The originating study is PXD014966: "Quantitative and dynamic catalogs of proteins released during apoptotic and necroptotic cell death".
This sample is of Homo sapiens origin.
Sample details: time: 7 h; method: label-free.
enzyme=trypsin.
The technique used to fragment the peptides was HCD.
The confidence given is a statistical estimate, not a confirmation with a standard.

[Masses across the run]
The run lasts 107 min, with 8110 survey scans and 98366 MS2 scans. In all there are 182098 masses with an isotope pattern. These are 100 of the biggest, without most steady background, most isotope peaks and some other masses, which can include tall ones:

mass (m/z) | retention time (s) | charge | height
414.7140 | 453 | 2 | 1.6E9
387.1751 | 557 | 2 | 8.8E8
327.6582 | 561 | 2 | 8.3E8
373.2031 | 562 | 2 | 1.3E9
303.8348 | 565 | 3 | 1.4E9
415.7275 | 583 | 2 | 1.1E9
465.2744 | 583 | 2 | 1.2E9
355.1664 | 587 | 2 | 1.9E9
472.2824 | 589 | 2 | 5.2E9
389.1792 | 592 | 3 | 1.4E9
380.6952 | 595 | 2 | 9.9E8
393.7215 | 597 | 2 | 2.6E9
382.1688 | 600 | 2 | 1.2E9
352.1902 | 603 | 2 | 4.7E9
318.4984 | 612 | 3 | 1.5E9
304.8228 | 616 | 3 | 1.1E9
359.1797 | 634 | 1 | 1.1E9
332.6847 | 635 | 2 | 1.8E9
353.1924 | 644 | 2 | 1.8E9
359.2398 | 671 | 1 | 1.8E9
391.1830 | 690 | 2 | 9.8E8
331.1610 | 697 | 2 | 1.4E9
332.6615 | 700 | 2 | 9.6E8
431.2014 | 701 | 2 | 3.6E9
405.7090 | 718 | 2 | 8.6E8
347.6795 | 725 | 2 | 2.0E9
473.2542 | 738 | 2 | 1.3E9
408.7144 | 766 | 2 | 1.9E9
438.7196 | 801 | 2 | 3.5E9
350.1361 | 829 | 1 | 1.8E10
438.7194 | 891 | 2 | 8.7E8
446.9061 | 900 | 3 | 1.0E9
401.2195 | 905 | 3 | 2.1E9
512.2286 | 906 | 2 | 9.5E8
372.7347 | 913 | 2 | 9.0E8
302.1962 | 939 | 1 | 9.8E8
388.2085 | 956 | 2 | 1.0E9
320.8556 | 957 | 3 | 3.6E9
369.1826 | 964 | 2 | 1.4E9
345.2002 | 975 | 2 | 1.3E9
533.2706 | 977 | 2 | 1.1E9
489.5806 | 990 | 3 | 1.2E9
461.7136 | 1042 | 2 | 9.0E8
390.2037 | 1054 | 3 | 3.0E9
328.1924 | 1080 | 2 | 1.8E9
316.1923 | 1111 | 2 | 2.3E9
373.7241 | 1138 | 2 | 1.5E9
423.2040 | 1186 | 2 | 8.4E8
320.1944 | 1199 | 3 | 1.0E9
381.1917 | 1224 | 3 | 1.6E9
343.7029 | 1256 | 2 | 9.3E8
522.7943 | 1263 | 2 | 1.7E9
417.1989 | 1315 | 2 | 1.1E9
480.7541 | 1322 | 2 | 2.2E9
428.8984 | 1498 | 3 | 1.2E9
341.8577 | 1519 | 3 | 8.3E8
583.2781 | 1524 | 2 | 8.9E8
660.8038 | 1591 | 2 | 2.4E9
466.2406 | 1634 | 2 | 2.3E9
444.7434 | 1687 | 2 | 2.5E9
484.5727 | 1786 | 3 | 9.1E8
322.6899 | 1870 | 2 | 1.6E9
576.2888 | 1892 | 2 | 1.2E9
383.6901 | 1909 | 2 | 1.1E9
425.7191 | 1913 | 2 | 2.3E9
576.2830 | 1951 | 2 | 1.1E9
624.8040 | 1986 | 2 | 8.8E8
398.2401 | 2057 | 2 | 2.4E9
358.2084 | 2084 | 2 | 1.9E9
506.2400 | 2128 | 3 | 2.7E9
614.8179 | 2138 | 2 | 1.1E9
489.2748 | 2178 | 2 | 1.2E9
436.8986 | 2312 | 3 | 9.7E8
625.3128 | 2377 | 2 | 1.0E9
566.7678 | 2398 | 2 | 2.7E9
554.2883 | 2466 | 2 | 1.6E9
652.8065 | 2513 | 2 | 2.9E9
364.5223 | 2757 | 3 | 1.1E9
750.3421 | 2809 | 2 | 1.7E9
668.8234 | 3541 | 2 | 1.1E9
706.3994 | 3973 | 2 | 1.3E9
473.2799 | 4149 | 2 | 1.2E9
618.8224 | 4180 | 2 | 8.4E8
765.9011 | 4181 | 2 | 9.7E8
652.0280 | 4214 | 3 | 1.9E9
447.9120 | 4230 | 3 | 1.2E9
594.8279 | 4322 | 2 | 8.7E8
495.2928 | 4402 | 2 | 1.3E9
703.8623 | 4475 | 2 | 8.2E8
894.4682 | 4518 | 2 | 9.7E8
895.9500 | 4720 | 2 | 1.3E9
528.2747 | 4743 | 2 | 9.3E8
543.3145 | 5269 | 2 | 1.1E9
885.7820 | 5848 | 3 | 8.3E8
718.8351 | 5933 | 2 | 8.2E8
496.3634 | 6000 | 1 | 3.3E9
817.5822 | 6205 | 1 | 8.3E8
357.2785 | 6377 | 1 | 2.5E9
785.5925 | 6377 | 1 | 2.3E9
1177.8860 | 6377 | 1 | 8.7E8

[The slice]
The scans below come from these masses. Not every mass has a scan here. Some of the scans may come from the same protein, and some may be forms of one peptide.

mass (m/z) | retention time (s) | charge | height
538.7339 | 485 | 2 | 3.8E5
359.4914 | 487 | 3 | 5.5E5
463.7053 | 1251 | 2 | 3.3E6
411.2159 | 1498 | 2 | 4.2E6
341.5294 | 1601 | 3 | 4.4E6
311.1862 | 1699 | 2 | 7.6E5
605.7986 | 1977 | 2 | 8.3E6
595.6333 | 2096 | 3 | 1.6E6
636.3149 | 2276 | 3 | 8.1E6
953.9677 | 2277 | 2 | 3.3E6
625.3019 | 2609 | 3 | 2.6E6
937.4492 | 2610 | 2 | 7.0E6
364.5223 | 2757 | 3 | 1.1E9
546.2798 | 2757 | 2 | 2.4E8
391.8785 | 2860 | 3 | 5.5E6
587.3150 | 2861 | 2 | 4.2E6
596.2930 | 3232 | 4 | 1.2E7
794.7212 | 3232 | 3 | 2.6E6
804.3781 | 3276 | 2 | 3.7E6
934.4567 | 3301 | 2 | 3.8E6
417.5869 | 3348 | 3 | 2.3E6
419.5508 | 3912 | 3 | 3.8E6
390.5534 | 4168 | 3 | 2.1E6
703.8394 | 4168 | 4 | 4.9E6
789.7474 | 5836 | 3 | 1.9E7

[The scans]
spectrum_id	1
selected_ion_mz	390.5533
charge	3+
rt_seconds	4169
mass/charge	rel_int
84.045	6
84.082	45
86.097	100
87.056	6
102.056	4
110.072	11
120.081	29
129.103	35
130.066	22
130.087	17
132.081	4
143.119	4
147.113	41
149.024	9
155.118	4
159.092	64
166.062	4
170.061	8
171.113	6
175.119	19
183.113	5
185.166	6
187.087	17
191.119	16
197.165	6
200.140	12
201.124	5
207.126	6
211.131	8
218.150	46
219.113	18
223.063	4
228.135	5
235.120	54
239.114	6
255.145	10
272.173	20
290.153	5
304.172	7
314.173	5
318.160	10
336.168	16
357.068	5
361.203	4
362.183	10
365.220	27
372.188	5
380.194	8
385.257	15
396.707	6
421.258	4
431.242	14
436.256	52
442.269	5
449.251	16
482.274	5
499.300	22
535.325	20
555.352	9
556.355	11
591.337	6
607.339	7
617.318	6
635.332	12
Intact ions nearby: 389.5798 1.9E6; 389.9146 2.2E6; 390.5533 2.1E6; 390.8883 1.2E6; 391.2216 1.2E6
Annotation:
147.113,y1 +K
218.150,y2 +A
365.220,y3 +F
183.113,y3++
436.256,y4 +A
535.325,y5 +V
361.203,y6++ +W
235.120,b2 +PH
336.168,b3 +T
449.251,b4 +L
635.332,b5 +W
129.103,y1-H2O
130.087,y1-NH3
200.140,y2-H2O
201.124,y2-NH3
318.160,b3-H2O
431.242,b4-H2O
617.318,b5-H2O
207.126,a2
421.258,a4
607.339,a5
143.119,VA-CO internal
171.113,VA internal
191.119,AF-CO internal
219.113,AF internal
239.114,HT internal
290.153,AFA internal
84.082,imm K-NH3
86.097,imm L/I
110.072,imm H
120.081,imm F
159.092,imm W
Best hit: PHTLWVAFAK
Confidence in the match: confident
From: Pre-mRNA-splicing factor SYF1 (XAB2, Q9HCS7)

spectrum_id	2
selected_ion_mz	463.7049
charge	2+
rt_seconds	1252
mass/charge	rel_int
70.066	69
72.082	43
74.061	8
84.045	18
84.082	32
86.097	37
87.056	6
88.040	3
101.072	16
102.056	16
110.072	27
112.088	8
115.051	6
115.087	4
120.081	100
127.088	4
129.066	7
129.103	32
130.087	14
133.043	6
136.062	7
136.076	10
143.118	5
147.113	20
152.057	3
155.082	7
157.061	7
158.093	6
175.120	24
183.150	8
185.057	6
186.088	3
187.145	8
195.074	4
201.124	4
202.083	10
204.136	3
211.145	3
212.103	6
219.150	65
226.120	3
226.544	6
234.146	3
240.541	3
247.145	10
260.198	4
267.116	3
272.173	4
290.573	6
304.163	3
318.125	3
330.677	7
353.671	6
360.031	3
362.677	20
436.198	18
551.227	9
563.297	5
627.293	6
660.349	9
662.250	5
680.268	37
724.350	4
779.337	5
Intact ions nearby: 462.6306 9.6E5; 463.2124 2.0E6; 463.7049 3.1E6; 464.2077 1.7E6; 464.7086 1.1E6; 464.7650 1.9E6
Annotation:
175.120,y1 +R
436.198,y3 +TC(+57.02)
551.227,y4 +D
680.268,y5 +E
779.337,y6 +V
247.145,b2 +FV
158.093,y1-NH3
318.125,y2-NH3
219.150,a2
72.082,imm V
74.061,imm T
84.045,imm E-H2O
88.040,imm D
102.056,imm E
112.088,imm R-NH3
120.081,imm F
133.043,imm C(cam)
Best hit: FVEDTC(+57.02)R
Confidence in the match: confident
From: Protein unc-13 homolog D (UNC13D, Q70J99)

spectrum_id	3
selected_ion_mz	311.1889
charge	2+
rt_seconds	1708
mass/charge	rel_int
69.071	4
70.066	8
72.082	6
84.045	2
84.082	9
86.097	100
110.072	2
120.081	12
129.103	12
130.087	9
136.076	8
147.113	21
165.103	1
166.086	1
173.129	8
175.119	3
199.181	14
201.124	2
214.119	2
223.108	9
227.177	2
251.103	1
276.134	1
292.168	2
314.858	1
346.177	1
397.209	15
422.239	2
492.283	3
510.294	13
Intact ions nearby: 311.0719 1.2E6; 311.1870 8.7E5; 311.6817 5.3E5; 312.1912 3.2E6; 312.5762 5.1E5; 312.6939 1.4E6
Annotation: nothing assigned
Best hit: no confident match

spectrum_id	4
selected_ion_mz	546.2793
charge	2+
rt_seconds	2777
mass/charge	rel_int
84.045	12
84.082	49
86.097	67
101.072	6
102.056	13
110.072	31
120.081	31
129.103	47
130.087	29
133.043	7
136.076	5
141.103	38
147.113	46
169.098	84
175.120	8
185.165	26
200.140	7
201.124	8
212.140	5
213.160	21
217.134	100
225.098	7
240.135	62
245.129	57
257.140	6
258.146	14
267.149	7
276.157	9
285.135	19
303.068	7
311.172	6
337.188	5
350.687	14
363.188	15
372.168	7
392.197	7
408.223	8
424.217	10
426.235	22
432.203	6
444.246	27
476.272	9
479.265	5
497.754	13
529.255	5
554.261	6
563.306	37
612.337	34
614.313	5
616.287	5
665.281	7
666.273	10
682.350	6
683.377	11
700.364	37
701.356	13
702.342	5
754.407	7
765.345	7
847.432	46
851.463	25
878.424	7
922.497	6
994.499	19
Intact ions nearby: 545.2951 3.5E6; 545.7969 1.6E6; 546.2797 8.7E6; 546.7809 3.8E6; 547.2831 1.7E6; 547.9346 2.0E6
Annotation:
147.113,y1 +K
276.157,y2 +E
363.188,y3 +S
476.272,y4 +L
563.306,y5 +S
700.364,y6 +H
350.687,y6++
847.432,y7 +F
424.217,y7++
994.499,y8 +F
497.754,y8++
245.129,b2 +PF
392.197,b3 +F
529.255,b4 +H
616.287,b5 +S
129.103,y1-H2O
130.087,y1-NH3
258.146,y2-H2O
682.350,y6-H2O
217.134,a2
201.124,SL internal
225.098,HS internal
257.140,FH-CO internal
285.135,FH internal
372.168,FHS internal
432.203,FFH internal
84.045,imm E-H2O
84.082,imm K-NH3
86.097,imm L/I
102.056,imm E
110.072,imm H
120.081,imm F
Best hit: PFFHSLSEK
Confidence in the match: probable
Could also be: TPNLRM(+15.99)SEK (unlikely)
The evidence is split between these peptides.
From: Thioredoxin (TXN, P10599)

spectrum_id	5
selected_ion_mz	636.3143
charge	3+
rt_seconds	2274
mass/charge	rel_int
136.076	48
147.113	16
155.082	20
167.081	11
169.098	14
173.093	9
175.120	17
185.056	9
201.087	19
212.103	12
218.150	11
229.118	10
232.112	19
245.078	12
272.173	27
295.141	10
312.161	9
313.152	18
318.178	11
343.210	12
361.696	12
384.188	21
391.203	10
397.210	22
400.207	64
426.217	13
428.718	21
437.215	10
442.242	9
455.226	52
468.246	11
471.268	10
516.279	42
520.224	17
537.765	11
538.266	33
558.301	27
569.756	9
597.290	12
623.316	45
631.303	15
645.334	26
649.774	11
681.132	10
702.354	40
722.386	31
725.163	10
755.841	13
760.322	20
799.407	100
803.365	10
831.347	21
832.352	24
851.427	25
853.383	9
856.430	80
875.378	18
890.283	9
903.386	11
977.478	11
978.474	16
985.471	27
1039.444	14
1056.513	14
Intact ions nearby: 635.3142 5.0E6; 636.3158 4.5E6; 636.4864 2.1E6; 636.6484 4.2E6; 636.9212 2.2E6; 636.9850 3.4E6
Annotation:
175.120,y1 +R
272.173,y2 +P
343.210,y3 +A
471.268,y4 +Q
558.301,y5 +S
645.334,y6 +S
702.354,y7 +G
799.407,y8 +P
400.207,y8++
856.430,y9 +G
428.718,y9++
985.471,y10 +E
1056.513,y11 +A
313.152,b3 +PSQ
384.188,b4 +A
455.226,b5 +A
623.316,b7 +PA
722.386,b8 +V
851.427,b9 +E
391.203,y8-H2O++
167.081,b2-H2O
295.141,b3-H2O
437.215,b5-H2O
155.082,GP internal
169.098,AP internal
173.093,EA-CO internal
201.087,EA internal
212.103,GPG internal
229.118,VE internal
397.210,PAVE internal
468.246,PAVEA internal
597.290,PAVEAE internal
Best hit: PSQAAPAVEAEGPGSSQAPR
Confidence in the match: confident
From: Alpha-taxilin (TXLNA, P40222)

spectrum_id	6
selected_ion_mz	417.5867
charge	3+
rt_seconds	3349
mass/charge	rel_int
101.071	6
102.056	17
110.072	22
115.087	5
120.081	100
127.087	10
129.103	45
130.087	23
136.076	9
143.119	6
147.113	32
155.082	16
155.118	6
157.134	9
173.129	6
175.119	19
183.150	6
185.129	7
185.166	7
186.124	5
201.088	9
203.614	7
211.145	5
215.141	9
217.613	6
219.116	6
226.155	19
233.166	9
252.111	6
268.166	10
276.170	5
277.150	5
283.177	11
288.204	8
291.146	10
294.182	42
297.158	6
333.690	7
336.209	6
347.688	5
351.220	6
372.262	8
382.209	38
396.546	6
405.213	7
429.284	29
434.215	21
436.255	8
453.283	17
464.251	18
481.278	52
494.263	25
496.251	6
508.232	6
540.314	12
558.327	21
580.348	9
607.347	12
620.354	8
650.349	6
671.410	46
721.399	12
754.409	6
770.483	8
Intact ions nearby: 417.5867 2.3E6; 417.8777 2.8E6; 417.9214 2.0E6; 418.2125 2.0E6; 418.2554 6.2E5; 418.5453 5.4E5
Annotation:
147.113,y1 +K
372.262,y3 +PK
429.284,y4 +G
558.327,y5 +E
671.410,y6 +L
336.209,y6++
770.483,y7 +V
155.082,b2 +PG
268.166,b3 +L
382.209,b4 +N
481.278,b5 +V
580.348,b6 +V
129.103,y1-H2O
130.087,y1-NH3
540.314,y5-H2O
464.251,b5-NH3
127.087,a2
453.283,a5
283.177,GPK internal
102.056,imm E
Best hit: PGLNVVLEGPKK
Confidence in the match: confident
From: Probable rRNA-processing protein EBP2 (EBNA1BP2, Q99848)

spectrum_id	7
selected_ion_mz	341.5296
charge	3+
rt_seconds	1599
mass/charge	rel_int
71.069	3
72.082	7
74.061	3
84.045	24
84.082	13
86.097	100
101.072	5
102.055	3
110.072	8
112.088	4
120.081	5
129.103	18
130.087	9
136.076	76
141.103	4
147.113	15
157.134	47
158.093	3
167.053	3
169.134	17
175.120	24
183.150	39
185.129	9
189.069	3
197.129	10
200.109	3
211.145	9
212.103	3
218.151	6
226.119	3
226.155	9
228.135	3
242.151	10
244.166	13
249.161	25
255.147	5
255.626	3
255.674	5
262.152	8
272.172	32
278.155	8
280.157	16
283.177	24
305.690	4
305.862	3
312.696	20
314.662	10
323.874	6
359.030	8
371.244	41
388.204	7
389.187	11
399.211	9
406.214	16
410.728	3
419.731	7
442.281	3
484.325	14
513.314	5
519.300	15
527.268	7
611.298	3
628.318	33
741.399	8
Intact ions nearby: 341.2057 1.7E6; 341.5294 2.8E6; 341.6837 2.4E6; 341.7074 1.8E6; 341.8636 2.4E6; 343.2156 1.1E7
Annotation:
175.120,y1 +R
262.152,y2 +S
399.211,y3 +H
200.109,y3++
527.268,y4 +Q
628.318,y5 +T
314.662,y5++
741.399,y6 +I
419.731,y7++ +P
280.157,y7+++
185.129,b2 +AL
158.093,y1-NH3
255.626,y4-NH3++
410.728,y7-H2O++
157.134,a2
74.061,imm T
84.045,imm Q-NH3
86.097,imm L/I
101.072,imm Q
110.072,imm H
112.088,imm R-NH3
Best hit: ALPITQHSR
Confidence in the match: confident
From: Pre-mRNA-splicing factor SYF1 (XAB2, Q9HCS7)

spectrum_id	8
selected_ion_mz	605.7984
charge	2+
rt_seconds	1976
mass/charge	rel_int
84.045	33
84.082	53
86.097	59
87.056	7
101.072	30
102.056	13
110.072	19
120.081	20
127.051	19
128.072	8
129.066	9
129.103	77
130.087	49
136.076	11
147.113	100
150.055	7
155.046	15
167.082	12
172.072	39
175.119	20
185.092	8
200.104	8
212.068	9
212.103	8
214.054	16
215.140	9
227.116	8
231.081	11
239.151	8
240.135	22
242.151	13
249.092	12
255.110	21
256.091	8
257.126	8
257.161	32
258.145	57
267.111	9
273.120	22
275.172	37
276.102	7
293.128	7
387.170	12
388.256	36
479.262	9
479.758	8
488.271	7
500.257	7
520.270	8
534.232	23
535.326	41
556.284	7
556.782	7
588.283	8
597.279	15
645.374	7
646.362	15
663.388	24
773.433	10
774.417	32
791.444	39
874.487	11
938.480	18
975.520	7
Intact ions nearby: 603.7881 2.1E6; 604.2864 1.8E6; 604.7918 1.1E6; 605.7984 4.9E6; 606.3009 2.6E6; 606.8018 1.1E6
Annotation:
147.113,y1 +K
275.172,y2 +Q
388.256,y3 +L
535.326,y4 +F
663.388,y5 +Q
791.444,y6 +Q
938.480,y7 +M(+15.99)
520.270,y8++ +T
172.072,b2 +GN
273.120,b3 +T
129.103,y1-H2O
130.087,y1-NH3
257.161,y2-H2O
258.145,y2-NH3
646.362,y5-NH3
774.417,y6-NH3
874.487,y7-CH4SO
488.271,y8-CH4SO++
155.046,b2-NH3
255.110,b3-H2O
256.091,b3-NH3
231.081,TM(+15.99)-H2O internal
242.151,LQ internal
249.092,TM(+15.99) internal
257.126,QQ internal
276.102,M(+15.99)Q internal
84.045,imm Q-NH3
84.082,imm K-NH3
86.097,imm L/I
87.056,imm N
101.072,imm Q
120.081,imm F
Best hit: GNTM(+15.99)QQFLQK
Confidence in the match: confident
From: Protein FAM50A (FAM50A, Q14320)

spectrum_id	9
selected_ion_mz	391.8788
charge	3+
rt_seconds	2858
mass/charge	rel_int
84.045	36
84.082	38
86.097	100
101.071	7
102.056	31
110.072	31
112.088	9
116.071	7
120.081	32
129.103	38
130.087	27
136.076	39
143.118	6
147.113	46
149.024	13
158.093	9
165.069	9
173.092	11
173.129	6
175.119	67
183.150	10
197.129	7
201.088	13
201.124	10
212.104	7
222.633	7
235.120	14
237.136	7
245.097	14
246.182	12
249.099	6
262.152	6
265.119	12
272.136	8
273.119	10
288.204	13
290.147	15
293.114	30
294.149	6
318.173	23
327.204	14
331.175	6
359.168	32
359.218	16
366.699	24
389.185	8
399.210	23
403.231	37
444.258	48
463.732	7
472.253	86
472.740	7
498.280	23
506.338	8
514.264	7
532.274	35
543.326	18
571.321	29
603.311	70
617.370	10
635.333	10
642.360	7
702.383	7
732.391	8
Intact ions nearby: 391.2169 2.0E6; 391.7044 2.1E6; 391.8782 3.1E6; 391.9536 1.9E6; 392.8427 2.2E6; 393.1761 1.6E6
Annotation:
175.119,y1 +R
290.147,y2 +D
403.231,y3 +L
532.274,y4 +E
603.311,y5 +A
702.383,y6 +V
272.136,b2 +RD
359.168,b3 +S
472.253,b4 +I
571.321,b5 +V
642.360,b6 +A
158.093,y1-NH3
273.119,y2-NH3
514.264,y4-H2O
331.175,a3
444.258,a4
543.326,a5
84.045,imm E-H2O
86.097,imm L/I
102.056,imm E
112.088,imm R-NH3
Best hit: RDSIVAELDR
Confidence in the match: confident
From: Coatomer subunit epsilon (COPE, O14579)

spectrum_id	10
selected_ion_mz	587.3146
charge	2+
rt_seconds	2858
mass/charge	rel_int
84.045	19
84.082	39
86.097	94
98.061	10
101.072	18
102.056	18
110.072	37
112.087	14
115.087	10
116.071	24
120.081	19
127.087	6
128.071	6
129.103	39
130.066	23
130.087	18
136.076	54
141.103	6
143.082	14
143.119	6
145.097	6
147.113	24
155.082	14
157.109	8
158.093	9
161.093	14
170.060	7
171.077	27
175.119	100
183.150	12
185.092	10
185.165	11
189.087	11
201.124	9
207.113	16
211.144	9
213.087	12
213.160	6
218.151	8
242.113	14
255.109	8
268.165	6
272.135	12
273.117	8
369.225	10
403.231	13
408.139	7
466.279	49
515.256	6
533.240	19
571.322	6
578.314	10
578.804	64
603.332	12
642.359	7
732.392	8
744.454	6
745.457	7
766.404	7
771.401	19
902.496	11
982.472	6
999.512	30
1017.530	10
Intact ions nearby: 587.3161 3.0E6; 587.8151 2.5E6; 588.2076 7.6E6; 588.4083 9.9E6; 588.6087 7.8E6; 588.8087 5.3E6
The same neutral mass as scan 9, in a different charge state and at about the same time. The peaks in common include scan 9's b2, b5, b6, y1 and y3.
Annotation:
175.119,y1 +R
403.231,y3 +LD
902.496,y8
1017.530,y9 +D
272.135,b2 +RD
571.322,b5 +SIV
642.359,b6 +A
771.401,b7 +E
999.512,b9 +LD
157.109,y1-H2O
158.093,y1-NH3
273.117,y2-NH3
255.109,b2-NH3
578.314,prec-H2O++
578.804,prec-NH3++
84.045,imm E-H2O
86.097,imm L/I
102.056,imm E
112.087,imm R-NH3
Best hit: RDSIVAELDR
Confidence in the match: confident
From: Coatomer subunit epsilon (COPE, O14579)

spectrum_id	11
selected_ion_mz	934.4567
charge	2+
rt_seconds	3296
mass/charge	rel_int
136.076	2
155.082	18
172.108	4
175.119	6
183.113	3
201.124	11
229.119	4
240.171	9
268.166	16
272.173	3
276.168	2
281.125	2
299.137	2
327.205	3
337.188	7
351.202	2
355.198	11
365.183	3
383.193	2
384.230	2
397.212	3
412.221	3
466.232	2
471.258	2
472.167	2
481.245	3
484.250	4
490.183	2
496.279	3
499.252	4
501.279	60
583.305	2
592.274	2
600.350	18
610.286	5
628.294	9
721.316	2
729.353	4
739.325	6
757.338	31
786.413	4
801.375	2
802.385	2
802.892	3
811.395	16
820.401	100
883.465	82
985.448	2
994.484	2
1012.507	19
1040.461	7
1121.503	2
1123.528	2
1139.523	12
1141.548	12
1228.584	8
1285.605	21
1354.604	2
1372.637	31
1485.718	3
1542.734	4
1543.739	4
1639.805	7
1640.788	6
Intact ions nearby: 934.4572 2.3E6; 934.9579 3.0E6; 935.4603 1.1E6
Annotation:
175.119,y1 +R
276.168,y2 +T
501.279,y4 +PQ
600.350,y5 +V
786.413,y7 +GE
883.465,y8 +P
1012.507,y9 +E
1141.548,y10 +E
1228.584,y11 +S
1285.605,y12 +G
1372.637,y13 +S
1485.718,y14 +L
1542.734,y15 +G
1639.805,y16 +P
820.401,y16++
229.119,b2 +EV
383.193,b4 +PG
496.279,b5 +L
583.305,b6 +S
985.448,b10
1139.523,b12 +PG
484.250,y4-NH3
811.395,y16-H2O++
365.183,b4-H2O
1121.503,b12-H2O
201.124,a2
355.198,a4
155.082,PG internal
268.166,PGL internal
412.221,PGLSG internal
499.252,PGLSGS internal
1543.739,y15 13C
Best hit: EVPGLSGSEEPGEVPQTR
Confidence in the match: confident
From: Protein unc-13 homolog D (UNC13D, Q70J99)

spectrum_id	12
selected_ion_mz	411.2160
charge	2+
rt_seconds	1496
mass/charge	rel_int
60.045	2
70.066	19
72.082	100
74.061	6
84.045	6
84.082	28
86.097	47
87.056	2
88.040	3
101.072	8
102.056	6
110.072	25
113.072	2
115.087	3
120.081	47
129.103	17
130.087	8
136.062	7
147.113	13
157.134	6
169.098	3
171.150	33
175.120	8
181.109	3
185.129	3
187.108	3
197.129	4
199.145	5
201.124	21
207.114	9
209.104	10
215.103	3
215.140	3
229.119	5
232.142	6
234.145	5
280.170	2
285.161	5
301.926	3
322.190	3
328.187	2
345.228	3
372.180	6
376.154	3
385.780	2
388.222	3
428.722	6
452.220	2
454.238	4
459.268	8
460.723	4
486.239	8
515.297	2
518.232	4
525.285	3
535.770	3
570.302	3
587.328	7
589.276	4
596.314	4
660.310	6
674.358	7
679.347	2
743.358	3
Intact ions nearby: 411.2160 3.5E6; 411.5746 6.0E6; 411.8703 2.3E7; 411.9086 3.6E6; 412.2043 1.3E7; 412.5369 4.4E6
Annotation:
175.120,y1 +R
232.142,y2 +G
345.228,y3 +I
459.268,y4 +N
587.328,y5 +Q
674.358,y6 +S
570.302,y5-NH3
207.114,a2
60.045,imm S
84.045,imm Q-NH3
86.097,imm L/I
87.056,imm N
101.072,imm Q
120.081,imm F
Best hit: FSQNIGR
Confidence in the match: confident
From: MRG/MORF4L-binding protein (MRGBP, Q9NV56)

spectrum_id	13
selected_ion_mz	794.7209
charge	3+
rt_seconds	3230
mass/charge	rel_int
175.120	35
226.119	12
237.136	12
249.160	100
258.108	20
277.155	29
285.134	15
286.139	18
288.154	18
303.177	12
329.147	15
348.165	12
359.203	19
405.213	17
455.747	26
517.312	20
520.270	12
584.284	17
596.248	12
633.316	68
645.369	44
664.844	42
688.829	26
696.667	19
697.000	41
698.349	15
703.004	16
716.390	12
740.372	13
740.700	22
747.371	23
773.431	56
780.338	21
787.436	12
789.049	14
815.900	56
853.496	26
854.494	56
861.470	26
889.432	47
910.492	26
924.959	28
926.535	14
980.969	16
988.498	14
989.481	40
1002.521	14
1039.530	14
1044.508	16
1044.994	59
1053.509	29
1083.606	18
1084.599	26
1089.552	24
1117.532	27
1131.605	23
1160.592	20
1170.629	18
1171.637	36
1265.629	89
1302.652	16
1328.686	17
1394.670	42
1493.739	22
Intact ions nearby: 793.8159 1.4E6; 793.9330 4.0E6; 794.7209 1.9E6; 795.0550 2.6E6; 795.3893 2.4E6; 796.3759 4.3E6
Annotation:
175.120,y1 +R
303.177,y2 +Q
517.312,y4 +TL
645.369,y5 +Q
773.431,y6 +Q
910.492,y7 +H
455.747,y7++
1039.530,y8 +E
520.270,y8++
1265.629,y10 +PE
633.316,y10++
1394.670,y11 +E
1493.739,y12 +V
747.371,y12++
815.900,y13++ +H
924.959,y15++ +AF
989.481,y16++ +E
1053.509,y17++ +Q
740.372,y18+++ +L
277.155,b2 +YL
405.213,b3 +Q
889.432,b7
988.498,b8 +V
1117.532,b9 +E
688.829,y11-H2O++
980.969,y16-NH3++
1044.508,y17-H2O++
1044.994,y17-NH3++
249.160,a2
789.049,prec-NH3+++
237.136,HV internal
258.108,QE internal
285.134,FH internal
329.147,QEA internal
740.700,y18+++ 13C
Best hit: YLQEAFHVEPEEHQQTLQR
Confidence in the match: confident
From: Protein unc-13 homolog D (UNC13D, Q70J99)
Another precursor seems to contribute: MEPAASSQAAVEELR, 2+, precursor 794.88. Ions: y7 787.436, y9 1002.521, y10 1089.552, y11 1160.592, y13 1328.686

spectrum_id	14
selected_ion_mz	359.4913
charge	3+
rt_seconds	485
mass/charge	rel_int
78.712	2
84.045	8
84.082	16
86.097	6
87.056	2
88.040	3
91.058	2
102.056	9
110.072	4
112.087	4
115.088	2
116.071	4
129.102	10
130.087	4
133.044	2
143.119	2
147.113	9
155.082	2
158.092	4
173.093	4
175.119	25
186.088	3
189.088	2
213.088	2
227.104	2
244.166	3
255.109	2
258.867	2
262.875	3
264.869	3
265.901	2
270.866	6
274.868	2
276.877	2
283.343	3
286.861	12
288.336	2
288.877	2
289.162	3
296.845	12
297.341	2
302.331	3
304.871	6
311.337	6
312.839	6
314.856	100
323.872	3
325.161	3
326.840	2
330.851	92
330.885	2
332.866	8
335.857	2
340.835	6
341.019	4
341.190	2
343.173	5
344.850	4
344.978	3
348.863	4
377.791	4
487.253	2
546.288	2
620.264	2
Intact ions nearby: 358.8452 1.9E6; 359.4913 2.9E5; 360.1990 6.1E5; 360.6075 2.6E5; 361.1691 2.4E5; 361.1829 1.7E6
Annotation:
175.119,y1 +R
289.162,y2 +N
158.092,y1-NH3
255.109,b2-NH3
88.040,a1
84.045,imm E-H2O
87.056,imm N
102.056,imm E
112.087,imm R-NH3
Best hit: DREEEENR
Confidence in the match: likely
From: Protein FAM50A (FAM50A, Q14320) (or a close relative), if the peptide is right

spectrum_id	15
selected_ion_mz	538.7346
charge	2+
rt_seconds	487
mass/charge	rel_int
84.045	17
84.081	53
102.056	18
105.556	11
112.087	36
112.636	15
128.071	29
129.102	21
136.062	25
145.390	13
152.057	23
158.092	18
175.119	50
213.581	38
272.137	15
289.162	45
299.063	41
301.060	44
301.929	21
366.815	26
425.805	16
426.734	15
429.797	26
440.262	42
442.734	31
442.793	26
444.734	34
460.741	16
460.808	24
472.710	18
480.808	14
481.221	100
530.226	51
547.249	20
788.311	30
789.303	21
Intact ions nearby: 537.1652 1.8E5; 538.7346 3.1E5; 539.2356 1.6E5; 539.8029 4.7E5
Annotation:
175.119,y1 +R
289.162,y2 +N
547.249,y4 +EE
481.221,y7++ +REE
272.137,b2 +DR
530.226,b4 +EE
788.311,b6 +EE
158.092,y1-NH3
472.710,y7-NH3++
84.045,imm E-H2O
102.056,imm E
112.087,imm R-NH3
Best hit: DREEEENR
Confidence in the match: probable
From: Protein FAM50A (FAM50A, Q14320) (or a close relative)

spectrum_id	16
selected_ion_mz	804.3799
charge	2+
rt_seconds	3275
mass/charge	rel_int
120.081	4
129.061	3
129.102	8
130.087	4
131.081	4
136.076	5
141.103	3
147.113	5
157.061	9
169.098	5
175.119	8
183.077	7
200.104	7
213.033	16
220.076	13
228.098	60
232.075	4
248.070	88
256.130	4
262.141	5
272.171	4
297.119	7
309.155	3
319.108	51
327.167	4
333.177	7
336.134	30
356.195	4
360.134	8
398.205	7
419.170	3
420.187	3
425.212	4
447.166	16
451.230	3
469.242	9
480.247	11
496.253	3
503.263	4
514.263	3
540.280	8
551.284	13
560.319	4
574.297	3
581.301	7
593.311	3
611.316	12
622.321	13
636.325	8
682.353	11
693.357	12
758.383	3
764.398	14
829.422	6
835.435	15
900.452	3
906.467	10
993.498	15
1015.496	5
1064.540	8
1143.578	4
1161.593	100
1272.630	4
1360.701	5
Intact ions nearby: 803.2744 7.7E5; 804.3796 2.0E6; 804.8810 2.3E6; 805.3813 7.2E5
Annotation:
147.113,y1 +K
262.141,y2 +D
333.177,y3 +A
480.247,y4 +F
551.284,y5 +A
622.321,y6 +A
693.357,y7 +A
764.398,y8 +A
835.435,y9 +A
906.467,y10 +A
993.498,y11 +S
1064.540,y12 +A
1161.593,y13 +P
581.301,y13++
1360.701,y15 +AQ
248.070,b2 +SC(+57.02)
319.108,b3 +A
447.166,b4 +Q
129.102,y1-H2O
130.087,y1-NH3
1143.578,y13-H2O
1272.630,y14-NH3
636.325,y14-H2O++
220.076,a2
419.170,a4
141.103,PA-CO internal
169.098,PA internal
200.104,AQ internal
232.075,C(+57.02)A internal
256.130,PAS internal
327.167,PASA internal
360.134,C(+57.02)AQ internal
398.205,PASAA internal
469.242,PASAAA internal
120.081,imm F
Best hit: SC(+57.02)AQPASAAAAAAFADK
Confidence in the match: confident
From: Homeobox protein Hox-A13 (HOXA13, P31271)

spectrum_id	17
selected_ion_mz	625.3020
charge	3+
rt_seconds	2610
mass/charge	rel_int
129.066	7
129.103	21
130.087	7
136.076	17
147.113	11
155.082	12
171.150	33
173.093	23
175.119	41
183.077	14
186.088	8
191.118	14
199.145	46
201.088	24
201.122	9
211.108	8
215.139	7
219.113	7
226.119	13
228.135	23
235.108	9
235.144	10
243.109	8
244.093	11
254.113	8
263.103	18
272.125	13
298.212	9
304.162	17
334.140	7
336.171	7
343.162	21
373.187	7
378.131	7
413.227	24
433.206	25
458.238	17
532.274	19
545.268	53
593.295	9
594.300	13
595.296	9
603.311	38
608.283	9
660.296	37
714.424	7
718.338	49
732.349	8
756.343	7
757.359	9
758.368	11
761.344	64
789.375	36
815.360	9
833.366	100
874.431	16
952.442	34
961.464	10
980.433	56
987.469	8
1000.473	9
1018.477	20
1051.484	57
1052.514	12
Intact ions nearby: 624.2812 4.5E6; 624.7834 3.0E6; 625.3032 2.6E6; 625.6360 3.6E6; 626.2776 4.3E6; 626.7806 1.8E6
Annotation:
175.119,y1 +R
304.162,y2 +E
458.238,y4 +GP
545.268,y5 +S
660.296,y6 +D
761.344,y7 +T
874.431,y8 +L
961.464,y9 +S
1018.477,y10 +G
228.135,b2 +VQ
343.162,b3 +D
1000.473,b11
211.108,b2-NH3
186.088,AGG internal
243.109,GGQ internal
Best hit: VQDLSAGGQGSLTDSGPER
Confidence in the match: confident
From: Alpha-taxilin (TXLNA, P40222)
Another precursor seems to contribute: EAAFDDAVEER, 2+, precursor 626.28. Ions: b2 201.088, b3 272.125, y3 433.206, y4 532.274, y5 603.311, y6 718.338, y7 833.366, y8 980.433

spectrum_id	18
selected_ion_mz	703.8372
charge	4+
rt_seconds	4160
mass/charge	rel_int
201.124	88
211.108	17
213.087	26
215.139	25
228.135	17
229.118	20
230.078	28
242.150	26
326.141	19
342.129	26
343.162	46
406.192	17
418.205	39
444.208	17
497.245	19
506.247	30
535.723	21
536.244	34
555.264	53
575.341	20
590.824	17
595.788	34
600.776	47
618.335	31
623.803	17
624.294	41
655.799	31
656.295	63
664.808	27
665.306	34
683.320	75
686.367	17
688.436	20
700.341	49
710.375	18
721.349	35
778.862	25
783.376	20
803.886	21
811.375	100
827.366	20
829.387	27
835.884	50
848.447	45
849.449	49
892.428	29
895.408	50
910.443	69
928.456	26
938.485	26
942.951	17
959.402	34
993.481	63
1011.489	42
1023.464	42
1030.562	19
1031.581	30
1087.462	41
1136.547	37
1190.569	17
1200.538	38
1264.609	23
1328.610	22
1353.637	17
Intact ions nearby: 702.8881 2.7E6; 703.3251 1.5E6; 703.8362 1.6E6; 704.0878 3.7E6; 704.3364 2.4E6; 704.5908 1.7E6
Annotation:
418.205,y3 +NER
555.264,y4 +H
683.320,y5 +Q
959.402,y7 +M(+15.99)E
1087.462,y8 +Q
1200.538,y9 +L
600.776,y9++
1328.610,y10 +Q
664.808,y10++
721.349,y11++ +I
778.862,y12++ +D
835.884,y13++ +N
892.428,y14++ +L
942.951,y15++ +T
229.118,b2 +EV
829.387,b7
928.456,b8 +V
895.408,y7-CH4SO
1023.464,y8-CH4SO
535.723,y8-NH3++
1136.547,y9-CH4SO
1264.609,y10-CH4SO
655.799,y10-H2O++
656.295,y10-NH3++
803.886,y13-CH4SO++
827.366,y13-NH3++
211.108,b2-H2O
536.244,b5-H2O
811.375,b7-H2O
406.192,b7-H2O++
910.443,b8-H2O
1011.489,b9-H2O
506.247,b9-H2O++
1353.637,b12-H2O
201.124,a2
215.139,TL internal
228.135,QV internal
230.078,ND internal
242.150,IQ internal
343.162,LND internal
444.208,TLND internal
665.306,y10++ 13C
Best hit: EVTSHFQVTLNDIQLQM(+15.99)EQHNER
Confidence in the match: confident
From: Alpha-taxilin (TXLNA, P40222)

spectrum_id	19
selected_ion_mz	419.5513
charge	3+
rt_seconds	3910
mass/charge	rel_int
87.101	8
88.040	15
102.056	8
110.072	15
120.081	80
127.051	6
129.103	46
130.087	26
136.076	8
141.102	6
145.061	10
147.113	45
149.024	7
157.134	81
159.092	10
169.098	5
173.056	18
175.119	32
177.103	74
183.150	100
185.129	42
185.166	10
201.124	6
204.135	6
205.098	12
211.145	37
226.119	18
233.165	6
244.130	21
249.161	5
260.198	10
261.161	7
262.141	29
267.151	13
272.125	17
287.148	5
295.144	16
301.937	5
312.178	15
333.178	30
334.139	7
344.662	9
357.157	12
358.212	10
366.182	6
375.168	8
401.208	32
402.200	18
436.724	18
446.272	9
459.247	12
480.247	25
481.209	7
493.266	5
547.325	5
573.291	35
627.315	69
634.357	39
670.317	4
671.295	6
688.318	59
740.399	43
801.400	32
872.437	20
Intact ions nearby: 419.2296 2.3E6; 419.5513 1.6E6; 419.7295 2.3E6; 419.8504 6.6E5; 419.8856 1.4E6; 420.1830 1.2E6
Annotation:
175.119,y1 +R
312.178,y2 +H
459.247,y3 +F
573.291,y4 +N
287.148,y4++
688.318,y5 +D
344.662,y5++
801.400,y6 +L
401.208,y6++
872.437,y7 +A
436.724,y7++
493.266,y8++ +L
173.056,b2 +DG
272.125,b3 +V
671.295,y5-NH3
88.040,a1
145.061,a2
244.130,a3
110.072,imm H
120.081,imm F
Best hit: DGVLALDNFHR
Confidence in the match: confident
From: Protein unc-13 homolog D (UNC13D, Q70J99)

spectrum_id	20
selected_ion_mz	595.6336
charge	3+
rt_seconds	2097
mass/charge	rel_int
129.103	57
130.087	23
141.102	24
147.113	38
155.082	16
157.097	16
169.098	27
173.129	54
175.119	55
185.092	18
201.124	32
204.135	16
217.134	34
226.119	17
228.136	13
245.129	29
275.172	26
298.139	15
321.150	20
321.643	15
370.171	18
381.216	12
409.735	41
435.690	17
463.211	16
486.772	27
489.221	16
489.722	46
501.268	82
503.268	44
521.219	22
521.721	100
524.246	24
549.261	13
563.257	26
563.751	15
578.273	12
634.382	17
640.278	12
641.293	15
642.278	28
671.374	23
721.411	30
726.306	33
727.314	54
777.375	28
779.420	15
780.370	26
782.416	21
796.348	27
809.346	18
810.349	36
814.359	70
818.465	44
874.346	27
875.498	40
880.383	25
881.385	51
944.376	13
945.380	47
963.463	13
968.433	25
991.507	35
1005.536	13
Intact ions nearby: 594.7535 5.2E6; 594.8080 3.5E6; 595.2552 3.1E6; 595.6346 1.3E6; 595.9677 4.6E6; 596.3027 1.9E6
Annotation:
147.113,y1 +K
204.135,y2 +G
275.172,y3 +A
501.268,y5 +PE
671.374,y7 +GI
129.103,y1-H2O
130.087,y1-NH3
641.293,b5-H2O
642.278,b5-NH3
321.150,b5-H2O++
321.643,b5-NH3++
370.171,b6-NH3++
435.690,b7-NH3++
Best hit: QQHHQPMVQGIPEAGK
Confidence in the match: probable
From: Protein unc-13 homolog D (UNC13D, Q70J99)

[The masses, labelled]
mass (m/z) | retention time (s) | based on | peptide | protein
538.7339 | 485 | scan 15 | DREEEENR | FAM50A (or a close relative)
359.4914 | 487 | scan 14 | DREEEENR (uncertain) | FAM50A (or a close relative), if the peptide is right
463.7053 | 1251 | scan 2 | FVEDTC(+57.02)R | UNC13D
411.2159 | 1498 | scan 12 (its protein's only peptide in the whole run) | FSQNIGR | MRGBP (rests on one peptide)
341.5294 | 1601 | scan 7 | ALPITQHSR | XAB2
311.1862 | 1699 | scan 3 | no label | -
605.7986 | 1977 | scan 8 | GNTM(+15.99)QQFLQK | FAM50A
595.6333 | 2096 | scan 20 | QQHHQPMVQGIPEAGK | UNC13D
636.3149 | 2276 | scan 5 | PSQAAPAVEAEGPGSSQAPR | TXLNA
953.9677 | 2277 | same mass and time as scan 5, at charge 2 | PSQAAPAVEAEGPGSSQAPR | TXLNA
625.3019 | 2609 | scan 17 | VQDLSAGGQGSLTDSGPER | TXLNA
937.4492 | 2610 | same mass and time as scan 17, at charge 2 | VQDLSAGGQGSLTDSGPER | TXLNA
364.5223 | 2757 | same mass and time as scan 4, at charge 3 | PFFHSLSEK | TXN
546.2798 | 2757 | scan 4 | PFFHSLSEK | TXN
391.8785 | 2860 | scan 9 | RDSIVAELDR | COPE
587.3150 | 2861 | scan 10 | RDSIVAELDR | COPE
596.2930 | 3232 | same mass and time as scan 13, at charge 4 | YLQEAFHVEPEEHQQTLQR | UNC13D
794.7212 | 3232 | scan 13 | YLQEAFHVEPEEHQQTLQR | UNC13D
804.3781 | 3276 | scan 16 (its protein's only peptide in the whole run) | SC(+57.02)AQPASAAAAAAFADK | HOXA13 (rests on one peptide)
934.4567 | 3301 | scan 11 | EVPGLSGSEEPGEVPQTR | UNC13D
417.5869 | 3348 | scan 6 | PGLNVVLEGPKK | EBNA1BP2
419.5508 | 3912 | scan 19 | DGVLALDNFHR | UNC13D
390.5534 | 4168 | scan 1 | PHTLWVAFAK | XAB2
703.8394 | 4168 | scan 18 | EVTSHFQVTLNDIQLQM(+15.99)EQHNER | TXLNA
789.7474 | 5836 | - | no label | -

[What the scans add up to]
- Scans 1 and 7: 2 peptides of Pre-mRNA-splicing factor SYF1 (XAB2, Q9HCS7). These scans cover residues 139-147 and 394-403 of its 855 residues.
- Scans 2, 11, 13, 19 and 20: 5 peptides of Protein unc-13 homolog D (UNC13D, Q70J99). These scans cover residues 84-102, 474-489, 577-587, 662-668 and 1024-1041 of its 1090 residues.
- Scans 5, 17 and 18: 3 peptides of Alpha-taxilin (TXLNA, P40222). These scans cover residues 34-53, 272-294 and 485-503 of its 546 residues.
- Scans 8 and 15: 2 peptides of Protein FAM50A (FAM50A, Q14320). These scans cover residues 171-178 and 220-229 of its 339 residues. 1 of the peptides could also come from a close relative. Scan 14 may belong here too.